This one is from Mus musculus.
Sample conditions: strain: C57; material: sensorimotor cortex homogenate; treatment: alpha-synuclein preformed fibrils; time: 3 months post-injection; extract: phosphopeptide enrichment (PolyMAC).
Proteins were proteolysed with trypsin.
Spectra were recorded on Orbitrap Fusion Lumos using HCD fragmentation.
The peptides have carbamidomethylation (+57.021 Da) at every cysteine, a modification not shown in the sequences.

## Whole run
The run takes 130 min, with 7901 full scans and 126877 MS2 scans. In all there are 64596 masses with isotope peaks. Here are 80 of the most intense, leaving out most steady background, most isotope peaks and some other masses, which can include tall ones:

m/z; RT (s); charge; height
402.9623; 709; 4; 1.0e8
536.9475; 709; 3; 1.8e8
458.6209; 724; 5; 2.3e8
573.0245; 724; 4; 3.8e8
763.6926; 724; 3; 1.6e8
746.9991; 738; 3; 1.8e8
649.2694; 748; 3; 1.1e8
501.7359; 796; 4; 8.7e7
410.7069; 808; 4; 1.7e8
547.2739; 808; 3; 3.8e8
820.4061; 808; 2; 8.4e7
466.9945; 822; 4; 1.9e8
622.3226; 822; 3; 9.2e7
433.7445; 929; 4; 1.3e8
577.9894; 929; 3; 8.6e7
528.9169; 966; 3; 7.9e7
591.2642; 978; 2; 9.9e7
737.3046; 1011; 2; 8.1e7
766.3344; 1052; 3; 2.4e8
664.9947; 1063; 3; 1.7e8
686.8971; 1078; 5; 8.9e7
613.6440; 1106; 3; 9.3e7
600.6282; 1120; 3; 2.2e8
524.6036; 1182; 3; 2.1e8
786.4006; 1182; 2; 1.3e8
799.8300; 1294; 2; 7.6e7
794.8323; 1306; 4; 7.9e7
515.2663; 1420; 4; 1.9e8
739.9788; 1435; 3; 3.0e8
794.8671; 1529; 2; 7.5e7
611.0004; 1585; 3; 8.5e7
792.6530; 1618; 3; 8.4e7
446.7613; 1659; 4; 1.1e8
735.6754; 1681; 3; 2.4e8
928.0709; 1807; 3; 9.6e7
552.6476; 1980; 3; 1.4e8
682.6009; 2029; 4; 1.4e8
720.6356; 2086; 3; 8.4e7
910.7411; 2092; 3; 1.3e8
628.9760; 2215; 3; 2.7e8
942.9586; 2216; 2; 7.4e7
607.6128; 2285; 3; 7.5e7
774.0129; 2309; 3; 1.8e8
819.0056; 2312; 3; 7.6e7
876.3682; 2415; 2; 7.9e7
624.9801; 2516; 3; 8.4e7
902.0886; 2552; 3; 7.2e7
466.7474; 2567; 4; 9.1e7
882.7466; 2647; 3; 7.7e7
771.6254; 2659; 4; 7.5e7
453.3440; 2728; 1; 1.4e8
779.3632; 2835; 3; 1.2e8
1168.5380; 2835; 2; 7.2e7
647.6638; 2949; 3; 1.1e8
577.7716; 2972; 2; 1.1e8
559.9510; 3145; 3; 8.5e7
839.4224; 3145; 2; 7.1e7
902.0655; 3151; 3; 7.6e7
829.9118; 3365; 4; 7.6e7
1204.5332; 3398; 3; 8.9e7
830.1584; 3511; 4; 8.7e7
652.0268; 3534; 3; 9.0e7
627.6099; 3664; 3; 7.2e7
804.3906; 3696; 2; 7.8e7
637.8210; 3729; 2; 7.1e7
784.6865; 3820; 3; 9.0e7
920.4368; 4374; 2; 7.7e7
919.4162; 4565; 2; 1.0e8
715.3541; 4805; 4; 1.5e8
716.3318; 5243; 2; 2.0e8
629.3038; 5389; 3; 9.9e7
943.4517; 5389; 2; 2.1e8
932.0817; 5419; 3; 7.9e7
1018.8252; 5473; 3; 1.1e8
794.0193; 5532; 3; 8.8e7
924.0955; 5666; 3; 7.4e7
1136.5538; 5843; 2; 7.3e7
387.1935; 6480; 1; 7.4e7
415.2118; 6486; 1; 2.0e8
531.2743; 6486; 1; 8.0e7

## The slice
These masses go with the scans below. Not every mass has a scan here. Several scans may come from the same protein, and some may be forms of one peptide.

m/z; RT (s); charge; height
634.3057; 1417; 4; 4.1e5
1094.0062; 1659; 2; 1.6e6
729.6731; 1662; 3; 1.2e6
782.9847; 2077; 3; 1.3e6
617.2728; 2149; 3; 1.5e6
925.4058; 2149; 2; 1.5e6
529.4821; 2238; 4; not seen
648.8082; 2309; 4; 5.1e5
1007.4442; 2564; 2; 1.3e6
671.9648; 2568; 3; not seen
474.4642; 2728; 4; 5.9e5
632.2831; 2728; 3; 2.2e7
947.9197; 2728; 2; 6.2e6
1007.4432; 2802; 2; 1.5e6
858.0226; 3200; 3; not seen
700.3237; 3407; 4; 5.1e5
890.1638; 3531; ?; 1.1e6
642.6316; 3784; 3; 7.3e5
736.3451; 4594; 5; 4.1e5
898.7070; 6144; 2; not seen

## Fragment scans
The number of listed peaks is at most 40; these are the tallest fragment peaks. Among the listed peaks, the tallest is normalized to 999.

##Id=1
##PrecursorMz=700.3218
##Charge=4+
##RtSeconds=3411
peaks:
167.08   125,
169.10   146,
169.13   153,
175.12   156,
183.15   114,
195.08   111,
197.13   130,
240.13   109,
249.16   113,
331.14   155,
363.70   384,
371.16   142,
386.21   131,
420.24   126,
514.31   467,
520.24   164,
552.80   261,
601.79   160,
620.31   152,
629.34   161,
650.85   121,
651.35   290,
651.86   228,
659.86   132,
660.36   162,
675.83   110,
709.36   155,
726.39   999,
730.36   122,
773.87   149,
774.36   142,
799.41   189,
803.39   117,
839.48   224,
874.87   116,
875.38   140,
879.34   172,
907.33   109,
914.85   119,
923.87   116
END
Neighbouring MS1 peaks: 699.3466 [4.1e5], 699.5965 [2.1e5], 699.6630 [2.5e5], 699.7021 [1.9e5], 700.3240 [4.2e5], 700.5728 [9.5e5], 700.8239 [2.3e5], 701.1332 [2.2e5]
Fragment ions: 175.12: y1, 386.21: y3, 514.31: y4, 629.34: y5, 726.39: y6, 363.70: y6++, 839.48: y7, 420.24: y7++, 331.14: b3, 923.87: b16++, 875.38: b23+++, 709.36: y6-NH3, 879.34: b15-H2O++, 874.87: b16-H3PO4++, 914.85: b16-H2O++, 675.83: p-H3PO4++++
Proposed peptides: {"LGCLSHKS[Phospho]DSCSDFTAILPDKPNR": "25%", "LGCLSHKSDSCS[Phospho]DFTAILPDKPNR": "20%", "LGCLSHKSDS[Phospho]CSDFTAILPDKPNR": "20%", "LGCLS[Phospho]HKSDSCSDFTAILPDKPNR": "15%"}
Protein: Regulator of G-protein signaling 8 (Rgs8, Q8BXT1), if the peptide is right

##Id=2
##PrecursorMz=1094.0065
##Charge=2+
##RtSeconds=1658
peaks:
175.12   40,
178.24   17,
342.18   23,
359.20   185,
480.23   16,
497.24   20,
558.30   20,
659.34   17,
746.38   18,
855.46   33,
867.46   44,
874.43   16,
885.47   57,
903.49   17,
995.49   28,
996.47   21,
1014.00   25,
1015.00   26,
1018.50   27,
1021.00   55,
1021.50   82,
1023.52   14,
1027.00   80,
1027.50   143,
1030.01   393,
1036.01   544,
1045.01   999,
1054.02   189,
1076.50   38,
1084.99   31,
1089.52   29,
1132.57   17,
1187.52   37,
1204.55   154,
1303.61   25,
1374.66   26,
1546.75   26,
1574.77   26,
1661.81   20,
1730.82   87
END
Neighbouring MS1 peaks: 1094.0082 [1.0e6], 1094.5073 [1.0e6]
Fragment ions: 175.12: y1, 359.20: y3, 558.30: b5, 659.34: b6, 746.38: b7, 874.43: b8, 1089.52: b10, 1204.55: b11, 1303.61: b12, 1374.66: b13, 1574.77: b15, 1661.81: b16, 342.18: y3-NH3, 885.47: y9-H3PO4, 1187.52: b11-NH3, 1730.82: b17-H3PO4, 1045.01: p-H3PO4++, 1084.99: p-H2O++
Proposed peptides: {"RQSSVTSQSQDVASLSS[Phospho]PSR": "98%"}
Protein: Calcium-transporting ATPase (Atp2b2, S4R1C4)

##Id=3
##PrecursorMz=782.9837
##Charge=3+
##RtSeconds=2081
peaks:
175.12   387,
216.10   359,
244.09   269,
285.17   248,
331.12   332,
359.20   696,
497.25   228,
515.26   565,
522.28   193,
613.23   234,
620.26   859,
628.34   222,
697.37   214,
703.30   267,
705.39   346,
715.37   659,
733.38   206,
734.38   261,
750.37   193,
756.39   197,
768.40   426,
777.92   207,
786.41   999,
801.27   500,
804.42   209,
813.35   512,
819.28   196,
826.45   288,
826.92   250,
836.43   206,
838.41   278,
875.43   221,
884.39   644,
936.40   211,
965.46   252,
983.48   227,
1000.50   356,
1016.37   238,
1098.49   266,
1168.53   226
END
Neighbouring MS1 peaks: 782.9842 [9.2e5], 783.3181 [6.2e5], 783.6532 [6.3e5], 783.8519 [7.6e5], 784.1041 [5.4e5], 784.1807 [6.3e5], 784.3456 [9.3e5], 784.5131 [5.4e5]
Compared with scan 2, this peptide measures about 159.93 Da heavier. Recurring here: scan 2's y1 and y3. Moved by the same mass: that scan's b6 to 819.28.
Fragment ions: 175.12: y1, 359.20: y3, 613.23: y5, 813.35: y7, 884.39: y8, 1098.49: y10, 285.17: b2, 819.28: b6, 515.26: y5-H3PO4, 628.34: y6-H3PO4, 715.37: y7-H3PO4, 786.41: y8-H3PO4, 965.46: y9-H2O, 1000.50: y10-H3PO4, 620.26: b5-H3PO4, 801.27: b6-H2O, 936.40: b8-H3PO4, 1016.37: b8-H2O, 216.10: internal SQ, 244.09: internal QD, 331.12: internal SQD
Proposed peptides: {"RQS[Phospho]S[Phospho]VTSQSQDVASLSS[Phospho]PSR": "80%", "RQS[Phospho]S[Phospho]VTSQSQDVASLS[Phospho]SPSR": "15%"}
Protein: Calcium-transporting ATPase (Atp2b2, S4R1C4)

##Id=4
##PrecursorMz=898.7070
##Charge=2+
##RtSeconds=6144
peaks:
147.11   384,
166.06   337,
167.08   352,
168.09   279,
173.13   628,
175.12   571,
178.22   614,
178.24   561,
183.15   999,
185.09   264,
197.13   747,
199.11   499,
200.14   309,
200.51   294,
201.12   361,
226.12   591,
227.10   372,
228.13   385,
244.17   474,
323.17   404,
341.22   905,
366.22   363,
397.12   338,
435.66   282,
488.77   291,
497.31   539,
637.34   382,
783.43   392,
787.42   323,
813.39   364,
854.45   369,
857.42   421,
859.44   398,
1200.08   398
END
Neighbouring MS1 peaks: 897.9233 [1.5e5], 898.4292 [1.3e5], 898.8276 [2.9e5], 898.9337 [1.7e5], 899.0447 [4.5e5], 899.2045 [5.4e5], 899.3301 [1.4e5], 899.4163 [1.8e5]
Fragment ions: -
Proposed peptides: none found

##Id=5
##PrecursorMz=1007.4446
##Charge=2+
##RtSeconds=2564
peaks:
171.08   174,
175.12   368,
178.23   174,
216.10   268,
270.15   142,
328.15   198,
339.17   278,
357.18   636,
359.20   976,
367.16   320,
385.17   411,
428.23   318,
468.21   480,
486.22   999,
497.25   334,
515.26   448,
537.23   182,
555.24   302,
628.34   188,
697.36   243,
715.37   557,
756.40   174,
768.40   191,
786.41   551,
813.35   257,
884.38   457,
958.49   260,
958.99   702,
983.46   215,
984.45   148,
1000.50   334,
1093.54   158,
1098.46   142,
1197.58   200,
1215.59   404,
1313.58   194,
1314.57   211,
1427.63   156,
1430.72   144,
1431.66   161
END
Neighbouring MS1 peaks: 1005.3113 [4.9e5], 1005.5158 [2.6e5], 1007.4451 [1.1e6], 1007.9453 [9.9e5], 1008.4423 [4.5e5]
Compared with scan 2, this peptide measures about 173.12 Da lighter. Recurring here: that scan's y1 and y3. Shifted by that mass: scan 2's b5 to 385.17 (b4 here), b6 to 486.22 (b5 here).
Fragment ions: 175.12: y1, 359.20: y3, 813.35: y7, 884.38: y8, 983.46: y9, 1313.58: y12, 385.17: b4, 486.22: b5, 428.23: y4-H3PO4, 515.26: y5-H3PO4, 628.34: y6-H3PO4, 715.37: y7-H3PO4, 786.41: y8-H3PO4, 1000.50: y10-H3PO4, 1215.59: y12-H3PO4, 367.16: b4-H2O, 468.21: b5-H2O, 555.24: b6-H2O, 171.08: a2, 357.18: a4, 216.10: internal SQ
Proposed peptides: {"[Gln->pyro-Glu]-QSSVTSQSQDVASLSS[Phospho]PSR": "98%"}
Protein: Calcium-transporting ATPase (Atp2b2, S4R1C4)

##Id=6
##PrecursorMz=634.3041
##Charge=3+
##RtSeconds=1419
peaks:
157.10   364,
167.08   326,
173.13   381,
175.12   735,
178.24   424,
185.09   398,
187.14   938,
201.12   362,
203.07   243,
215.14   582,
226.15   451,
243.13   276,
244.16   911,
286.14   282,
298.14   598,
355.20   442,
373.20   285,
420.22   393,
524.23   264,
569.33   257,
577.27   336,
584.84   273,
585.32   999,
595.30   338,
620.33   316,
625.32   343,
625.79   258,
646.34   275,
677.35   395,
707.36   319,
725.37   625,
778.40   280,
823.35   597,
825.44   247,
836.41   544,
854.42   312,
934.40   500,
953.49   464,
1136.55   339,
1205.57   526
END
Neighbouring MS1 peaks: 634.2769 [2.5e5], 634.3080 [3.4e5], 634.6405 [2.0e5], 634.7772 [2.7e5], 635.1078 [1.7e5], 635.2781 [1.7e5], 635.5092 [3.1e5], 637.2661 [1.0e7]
Fragment ions: 175.12: y1, 420.22: y4, 620.33: y6, 677.35: y7, 778.40: y8, 1136.55: y12, 215.14: b2, 1205.57: y13-H3PO4, 187.14: a2
Proposed peptides: {"TLSPAKS[Phospho]PSSSTGSIASSR": "45%", "TLS[Phospho]PAKSPSSSTGSIASSR": "35%"}
Protein: Disintegrin and metalloproteinase domain-containing protein 22 (Adam22, Q9R1V6), if the peptide is right

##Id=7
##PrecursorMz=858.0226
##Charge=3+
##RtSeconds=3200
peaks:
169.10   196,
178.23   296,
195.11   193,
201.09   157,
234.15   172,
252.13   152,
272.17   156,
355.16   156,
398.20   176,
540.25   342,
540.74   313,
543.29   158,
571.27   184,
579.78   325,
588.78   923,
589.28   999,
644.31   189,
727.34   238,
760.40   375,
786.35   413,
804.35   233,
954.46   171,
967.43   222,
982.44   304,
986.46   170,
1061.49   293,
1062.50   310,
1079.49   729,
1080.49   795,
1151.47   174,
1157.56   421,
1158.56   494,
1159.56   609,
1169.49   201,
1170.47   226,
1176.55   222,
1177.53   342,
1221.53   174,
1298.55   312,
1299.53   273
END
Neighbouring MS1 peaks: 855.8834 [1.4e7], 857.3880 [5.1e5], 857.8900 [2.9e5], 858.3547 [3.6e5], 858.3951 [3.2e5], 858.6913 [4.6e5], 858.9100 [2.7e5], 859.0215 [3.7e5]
Fragment ions: 234.15: y2, 982.44: y11, 1079.49: y12, 540.25: y12++, 1176.55: y13, 588.78: y13++, 804.35: b8, 1061.49: y12-H2O, 1151.47: b11-H3PO4, 195.11: internal PP, 252.13: internal PPG, 589.28: y13++ 13C, 1080.49: y12 13C
Proposed peptides: {"KPGDGDSFYS[Phospho]DFPPGGSTNSASSSK": "85%"}
Protein: Disintegrin and metalloproteinase domain-containing protein 22 (Adam22, Q9R1V6)

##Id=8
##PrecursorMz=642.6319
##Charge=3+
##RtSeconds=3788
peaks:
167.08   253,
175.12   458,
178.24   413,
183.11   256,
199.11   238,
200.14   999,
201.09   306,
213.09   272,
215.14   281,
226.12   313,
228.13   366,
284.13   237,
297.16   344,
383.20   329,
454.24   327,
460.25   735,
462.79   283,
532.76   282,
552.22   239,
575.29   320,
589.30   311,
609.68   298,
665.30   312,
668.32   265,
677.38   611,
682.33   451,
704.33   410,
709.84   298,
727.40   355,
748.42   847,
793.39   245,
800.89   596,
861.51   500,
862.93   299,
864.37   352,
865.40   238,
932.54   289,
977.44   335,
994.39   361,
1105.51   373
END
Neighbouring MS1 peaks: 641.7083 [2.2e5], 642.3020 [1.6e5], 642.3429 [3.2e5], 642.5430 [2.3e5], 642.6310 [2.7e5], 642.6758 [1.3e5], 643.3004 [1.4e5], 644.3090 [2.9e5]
Fragment ions: 589.30: y5, 704.33: y6, 864.37: y7, 977.44: y8, 1105.51: y9, 709.84: y12++, 228.13: b2, 800.89: y14-H3PO4++, 297.16: b3-H3PO4, 200.14: a2
Proposed peptides: {"NLS[Phospho]LEAIQLCDRDGNK": "99%"}
Protein: Phytanoyl-CoA hydroxylase-interacting protein-like (Phyhipl, Q8BGT8)

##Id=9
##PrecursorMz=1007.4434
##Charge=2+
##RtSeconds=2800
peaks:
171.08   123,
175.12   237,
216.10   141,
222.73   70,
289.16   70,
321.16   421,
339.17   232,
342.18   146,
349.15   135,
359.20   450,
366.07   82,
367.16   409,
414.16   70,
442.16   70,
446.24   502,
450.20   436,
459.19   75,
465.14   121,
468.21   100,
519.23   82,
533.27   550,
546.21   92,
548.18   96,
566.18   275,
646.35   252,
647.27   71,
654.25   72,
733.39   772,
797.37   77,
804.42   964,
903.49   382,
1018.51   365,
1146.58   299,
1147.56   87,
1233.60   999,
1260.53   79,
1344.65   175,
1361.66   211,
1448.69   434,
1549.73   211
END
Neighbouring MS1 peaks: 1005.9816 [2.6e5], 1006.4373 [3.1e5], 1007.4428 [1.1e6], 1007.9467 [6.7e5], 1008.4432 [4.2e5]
Fragment ions: 175.12: y1, 359.20: y3, 446.24: y4, 533.27: y5, 646.35: y6, 733.39: y7, 804.42: y8, 903.49: y9, 1018.51: y10, 1146.58: y11, 1233.60: y12, 1361.66: y13, 1448.69: y14, 1549.73: y15, 366.07: b3, 465.14: b4, 566.18: b5, 342.18: y3-NH3, 1344.65: y13-NH3, 367.16: b4-H3PO4, 468.21: b5-H3PO4, 548.18: b5-H2O, 171.08: a2, 216.10: internal SQ, 459.19: internal QSQD
Proposed peptides: {"[Gln->pyro-Glu]-QSS[Phospho]VTSQSQDVASLSSPSR": "55%", "[Gln->pyro-Glu]-QS[Phospho]SVTSQSQDVASLSSPSR": "45%"}
Protein: Calcium-transporting ATPase (Atp2b2, S4R1C4)

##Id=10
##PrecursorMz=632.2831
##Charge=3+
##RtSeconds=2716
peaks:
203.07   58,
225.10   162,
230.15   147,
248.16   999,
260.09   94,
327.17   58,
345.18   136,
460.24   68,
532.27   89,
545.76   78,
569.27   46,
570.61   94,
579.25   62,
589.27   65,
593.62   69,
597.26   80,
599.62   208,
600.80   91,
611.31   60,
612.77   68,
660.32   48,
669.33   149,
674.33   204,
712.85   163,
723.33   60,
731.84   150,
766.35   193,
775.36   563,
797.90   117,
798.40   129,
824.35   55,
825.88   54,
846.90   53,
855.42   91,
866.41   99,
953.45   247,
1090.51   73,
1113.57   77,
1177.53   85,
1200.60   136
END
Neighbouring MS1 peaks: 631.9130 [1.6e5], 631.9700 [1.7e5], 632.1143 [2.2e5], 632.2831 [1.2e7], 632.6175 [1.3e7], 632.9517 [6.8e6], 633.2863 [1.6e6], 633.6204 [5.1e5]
Fragment ions: 248.16: y2, 460.24: y4, 203.07: b2, 260.09: b3, 597.26: b6, 824.35: b14++, 230.15: y2-H2O, 345.18: y3-H2O, 1113.57: y9-H2O, 1200.60: y10-H3PO4, 600.80: y10-H3PO4++, 669.33: y11-H3PO4++, 712.85: y12-H3PO4++, 797.90: y14-H3PO4++, 855.42: y15-H3PO4++, 579.25: b6-H2O, 612.77: b11-H3PO4++, 775.36: b14-H3PO4++, 825.88: b15-H3PO4++, 569.27: a6, 599.62: p-H3PO4+++, 225.10: internal SH, 798.40: y14-H3PO4++ 13C
Proposed peptides: {"SN[Deamidated]GLSHS[Phospho]WSERIPDTK": "90%"}
Protein: Disintegrin and metalloproteinase domain-containing protein 22 (Adam22, Q9R1V6)

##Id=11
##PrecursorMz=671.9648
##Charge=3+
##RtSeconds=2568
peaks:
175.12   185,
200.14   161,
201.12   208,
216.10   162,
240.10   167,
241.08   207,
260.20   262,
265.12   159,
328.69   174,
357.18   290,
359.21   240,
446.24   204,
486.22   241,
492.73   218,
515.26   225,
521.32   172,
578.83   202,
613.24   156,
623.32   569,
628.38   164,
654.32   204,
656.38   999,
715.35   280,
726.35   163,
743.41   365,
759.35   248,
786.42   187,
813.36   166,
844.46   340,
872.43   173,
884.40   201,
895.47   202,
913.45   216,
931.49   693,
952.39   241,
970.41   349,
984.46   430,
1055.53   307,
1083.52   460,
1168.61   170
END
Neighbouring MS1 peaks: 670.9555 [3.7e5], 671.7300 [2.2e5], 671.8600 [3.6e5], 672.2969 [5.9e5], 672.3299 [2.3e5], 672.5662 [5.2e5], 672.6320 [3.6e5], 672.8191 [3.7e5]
The same neutral mass as scan 5, in a different charge state and at about the same time. A modification may sit on another residue here, which would move the fragments between the two sites. Recurring here: that scan's b5, y1, y3, y7 and y8.
Fragment ions: 175.12: y1, 359.21: y3, 446.24: y4, 613.24: y5, 813.36: y7, 884.40: y8, 486.22: b5, 515.26: y5-H3PO4, 786.42: y8-H3PO4
Proposed peptides: {"[Gln->pyro-Glu]-QSSVTSQSQDVASLS[Phospho]SPSR": "85%", "[Gln->pyro-Glu]-QSSVTSQSQDVASLSS[Phospho]PSR": "5%"}
Protein: Calcium-transporting ATPase (Atp2b2, S4R1C4)

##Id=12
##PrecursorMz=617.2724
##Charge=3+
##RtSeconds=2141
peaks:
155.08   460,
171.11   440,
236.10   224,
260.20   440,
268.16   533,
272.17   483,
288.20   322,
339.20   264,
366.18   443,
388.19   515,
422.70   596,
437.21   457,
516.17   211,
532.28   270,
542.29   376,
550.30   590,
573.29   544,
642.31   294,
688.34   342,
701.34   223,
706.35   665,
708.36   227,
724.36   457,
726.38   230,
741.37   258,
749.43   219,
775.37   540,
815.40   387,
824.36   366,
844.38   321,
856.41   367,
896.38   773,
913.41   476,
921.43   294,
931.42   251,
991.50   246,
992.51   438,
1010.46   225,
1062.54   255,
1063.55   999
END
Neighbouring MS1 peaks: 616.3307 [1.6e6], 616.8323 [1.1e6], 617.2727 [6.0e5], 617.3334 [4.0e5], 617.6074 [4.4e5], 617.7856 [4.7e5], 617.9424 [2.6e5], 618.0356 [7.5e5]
Fragment ions: 260.20: y2, 775.37: y6, 388.19: y6++, 366.18: b3, 437.21: b4, 550.30: b5, 724.36: b7, 844.38: y7-H3PO4, 422.70: y7-H3PO4++, 931.42: y8-H3PO4, 706.35: b7-H2O, 516.17: internal PCEE
Proposed peptides: {"LDHALSSPSS[Phospho]PCEEIK": "95%"}
Protein: Phytanoyl-CoA hydroxylase-interacting protein-like (Phyhipl, Q8BGT8)

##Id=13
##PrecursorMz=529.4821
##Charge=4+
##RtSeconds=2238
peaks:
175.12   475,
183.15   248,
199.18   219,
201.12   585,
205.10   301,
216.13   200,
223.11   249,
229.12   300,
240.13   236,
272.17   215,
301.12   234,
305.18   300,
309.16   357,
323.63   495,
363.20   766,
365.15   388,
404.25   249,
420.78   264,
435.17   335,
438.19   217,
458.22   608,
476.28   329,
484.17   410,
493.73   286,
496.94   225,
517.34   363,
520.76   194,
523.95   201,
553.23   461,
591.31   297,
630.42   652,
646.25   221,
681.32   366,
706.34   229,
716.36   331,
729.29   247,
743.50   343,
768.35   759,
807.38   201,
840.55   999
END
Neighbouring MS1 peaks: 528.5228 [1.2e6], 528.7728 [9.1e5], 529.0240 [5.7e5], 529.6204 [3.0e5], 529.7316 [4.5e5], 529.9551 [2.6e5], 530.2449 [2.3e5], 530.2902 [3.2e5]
Fragment ions: 175.12: y1, 363.20: y3, 476.28: y4, 591.31: y5, 706.34: y6, 807.38: y7, 229.12: b2, 201.12: a2
Proposed peptides: {"VEPPHS[Phospho]SHEDLTDDLSTR": "45%", "VEPPHSS[Phospho]HEDLTDDLSTR": "40%"}
Protein: Transmembrane protein 94 (Tmem94, Q7TSH8)

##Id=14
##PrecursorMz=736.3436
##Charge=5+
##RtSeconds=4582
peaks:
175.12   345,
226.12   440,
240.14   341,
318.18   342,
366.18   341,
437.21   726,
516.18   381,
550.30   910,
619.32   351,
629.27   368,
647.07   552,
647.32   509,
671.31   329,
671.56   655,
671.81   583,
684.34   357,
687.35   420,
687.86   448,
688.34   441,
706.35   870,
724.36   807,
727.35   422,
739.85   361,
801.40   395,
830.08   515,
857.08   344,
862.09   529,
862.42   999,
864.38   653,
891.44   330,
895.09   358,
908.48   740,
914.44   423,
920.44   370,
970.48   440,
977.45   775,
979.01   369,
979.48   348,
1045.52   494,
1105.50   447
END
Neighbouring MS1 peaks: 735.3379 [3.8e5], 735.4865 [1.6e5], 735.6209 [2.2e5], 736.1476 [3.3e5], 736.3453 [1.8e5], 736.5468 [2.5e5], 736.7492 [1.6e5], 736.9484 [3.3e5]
Fragment ions: 318.18: y3, 977.45: y8, 1105.50: y9, 366.18: b3, 437.21: b4, 550.30: b5, 724.36: b7, 914.44: y16-H2O++, 979.01: y17-NH3++, 619.32: b6-H2O, 706.35: b7-H2O, 516.18: internal PCEE
Proposed peptides: {"LDHALSSPSS[Phospho]PCEEIKNLSLEAIQLCDRDGNK selected as M+1": "45%", "LDHALSSPSSPCEEIKN[Deamidated]LS[Phospho]LEAIQLCDRDGNK": "20%", "LDHALSSPSSPCEEIKNLS[Phospho]LEAIQLCDRDGNK selected as M+1": "15%"}
Protein: Phytanoyl-CoA hydroxylase-interacting protein-like (Phyhipl, Q8BGT8), if the peptide is right

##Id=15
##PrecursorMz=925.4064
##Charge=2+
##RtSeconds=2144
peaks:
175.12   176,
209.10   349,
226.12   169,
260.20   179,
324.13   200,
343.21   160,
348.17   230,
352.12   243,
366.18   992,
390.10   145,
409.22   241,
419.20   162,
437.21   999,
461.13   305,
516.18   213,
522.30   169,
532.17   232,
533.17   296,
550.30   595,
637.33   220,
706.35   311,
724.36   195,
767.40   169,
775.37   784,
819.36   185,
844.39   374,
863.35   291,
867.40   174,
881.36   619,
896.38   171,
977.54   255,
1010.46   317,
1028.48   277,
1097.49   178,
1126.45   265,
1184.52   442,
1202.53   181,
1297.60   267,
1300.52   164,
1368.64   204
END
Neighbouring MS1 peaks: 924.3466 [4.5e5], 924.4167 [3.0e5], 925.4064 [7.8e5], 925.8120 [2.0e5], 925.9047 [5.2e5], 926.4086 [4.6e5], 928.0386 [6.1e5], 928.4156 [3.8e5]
The same neutral mass as scan 12, in a different charge state and at about the same time. The peaks in common include scan 12's b3, b4, b5, b7, y2 and y6.
Fragment ions: 260.20: y2, 775.37: y6, 1126.45: y9, 1300.52: y11, 366.18: b3, 437.21: b4, 550.30: b5, 637.33: b6, 724.36: b7, 844.39: y7-H3PO4, 1028.48: y9-H3PO4, 1202.53: y11-H3PO4, 348.17: b3-H2O, 419.20: b4-H2O, 706.35: b7-H2O, 409.22: a4, 522.30: a5, 209.10: internal HA, 324.13: internal DHA, 516.18: internal PCEE
Proposed peptides: {"LDHALSSPSS[Phospho]PCEEIK": "90%", "LDHALSSPS[Phospho]SPCEEIK": "10%"}
Protein: Phytanoyl-CoA hydroxylase-interacting protein-like (Phyhipl, Q8BGT8)

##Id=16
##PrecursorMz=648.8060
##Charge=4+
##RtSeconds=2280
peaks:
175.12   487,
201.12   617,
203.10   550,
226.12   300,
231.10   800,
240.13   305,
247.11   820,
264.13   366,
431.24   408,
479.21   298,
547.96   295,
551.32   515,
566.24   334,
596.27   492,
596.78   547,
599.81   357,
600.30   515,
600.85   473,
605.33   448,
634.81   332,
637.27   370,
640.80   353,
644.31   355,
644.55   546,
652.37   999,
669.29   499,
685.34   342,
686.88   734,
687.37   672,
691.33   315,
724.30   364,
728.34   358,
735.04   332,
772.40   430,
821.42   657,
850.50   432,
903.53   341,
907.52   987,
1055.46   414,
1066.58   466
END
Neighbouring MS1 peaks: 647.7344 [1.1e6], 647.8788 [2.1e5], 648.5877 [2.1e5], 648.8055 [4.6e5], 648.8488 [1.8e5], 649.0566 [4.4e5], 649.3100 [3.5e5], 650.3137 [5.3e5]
Fragment ions: 551.32: y5, 850.50: y8, 907.52: y9, 652.37: y13++, 686.88: y14-H3PO4++, 264.13: a2, 644.31: p-H2O++++, 644.55: p-NH3++++
Proposed peptides: {"QYTEDNDQKS[Phospho]PGNKGSLVYAGIK": "35%", "QY[Phospho]TEDNDQKSPGNKGSLVYAGIK": "25%"}
Protein: GATOR2 complex protein MIOS (Mios, Q8VE19), if the peptide is right

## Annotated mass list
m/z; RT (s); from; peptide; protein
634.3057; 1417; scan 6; TLSPAKS[Phospho]PSSSTGSIASSR (only a guess); Adam22, if the peptide is right
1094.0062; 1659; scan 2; RQSSVTSQSQDVASLSS[Phospho]PSR; Atp2b2
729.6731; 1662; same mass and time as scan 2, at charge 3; RQSSVTSQSQDVASLSS[Phospho]PSR; Atp2b2
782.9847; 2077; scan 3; RQS[Phospho]S[Phospho]VTSQSQDVASLSS[Phospho]PSR (site uncertain); Atp2b2
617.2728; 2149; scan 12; LDHALSSPSS[Phospho]PCEEIK; Phyhipl
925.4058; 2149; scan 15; LDHALSSPSS[Phospho]PCEEIK (site uncertain); Phyhipl
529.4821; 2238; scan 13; VEPPHS[Phospho]SHEDLTDDLSTR (site uncertain); Tmem94
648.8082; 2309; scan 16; QYTEDNDQKS[Phospho]PGNKGSLVYAGIK (only a guess); Mios, if the peptide is right
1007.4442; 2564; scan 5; [Gln->pyro-Glu]-QSSVTSQSQDVASLSS[Phospho]PSR; Atp2b2
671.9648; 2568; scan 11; [Gln->pyro-Glu]-QSSVTSQSQDVASLS[Phospho]SPSR (site uncertain); Atp2b2
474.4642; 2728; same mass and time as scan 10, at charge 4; SN[Deamidated]GLSHS[Phospho]WSERIPDTK; Adam22
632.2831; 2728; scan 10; SN[Deamidated]GLSHS[Phospho]WSERIPDTK; Adam22
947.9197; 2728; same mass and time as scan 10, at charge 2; SN[Deamidated]GLSHS[Phospho]WSERIPDTK; Adam22
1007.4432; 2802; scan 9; [Gln->pyro-Glu]-QSS[Phospho]VTSQSQDVASLSSPSR (site uncertain); Atp2b2
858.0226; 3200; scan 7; KPGDGDSFYS[Phospho]DFPPGGSTNSASSSK; Adam22
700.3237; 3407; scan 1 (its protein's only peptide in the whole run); LGCLSHKS[Phospho]DSCSDFTAILPDKPNR (only a guess); Rgs8, if the peptide is right (rests on one peptide)
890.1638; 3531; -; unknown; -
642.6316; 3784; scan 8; NLS[Phospho]LEAIQLCDRDGNK; Phyhipl
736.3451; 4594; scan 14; LDHALSSPSS[Phospho]PCEEIKNLSLEAIQLCDRDGNK selected as M+1 (only a guess); Phyhipl, if the peptide is right
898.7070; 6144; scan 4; unknown; -

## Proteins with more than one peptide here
- Scans 2, 3, 5, 9 and 11: 2 peptides of Calcium-transporting ATPase (Atp2b2, S4R1C4). These scans cover residues 1114-1133 of its 1154 residues.
- Scans 7 and 10: 2 peptides of Disintegrin and metalloproteinase domain-containing protein 22 (Adam22, Q9R1V6). These scans cover residues 775-799 and 802-817 of its 904 residues. Scan 6 may belong here too.
- Scans 8, 12 and 15: 2 peptides of Phytanoyl-CoA hydroxylase-interacting protein-like (Phyhipl, Q8BGT8). These scans cover residues 6-37 of its 375 residues. Scan 14 may belong here too.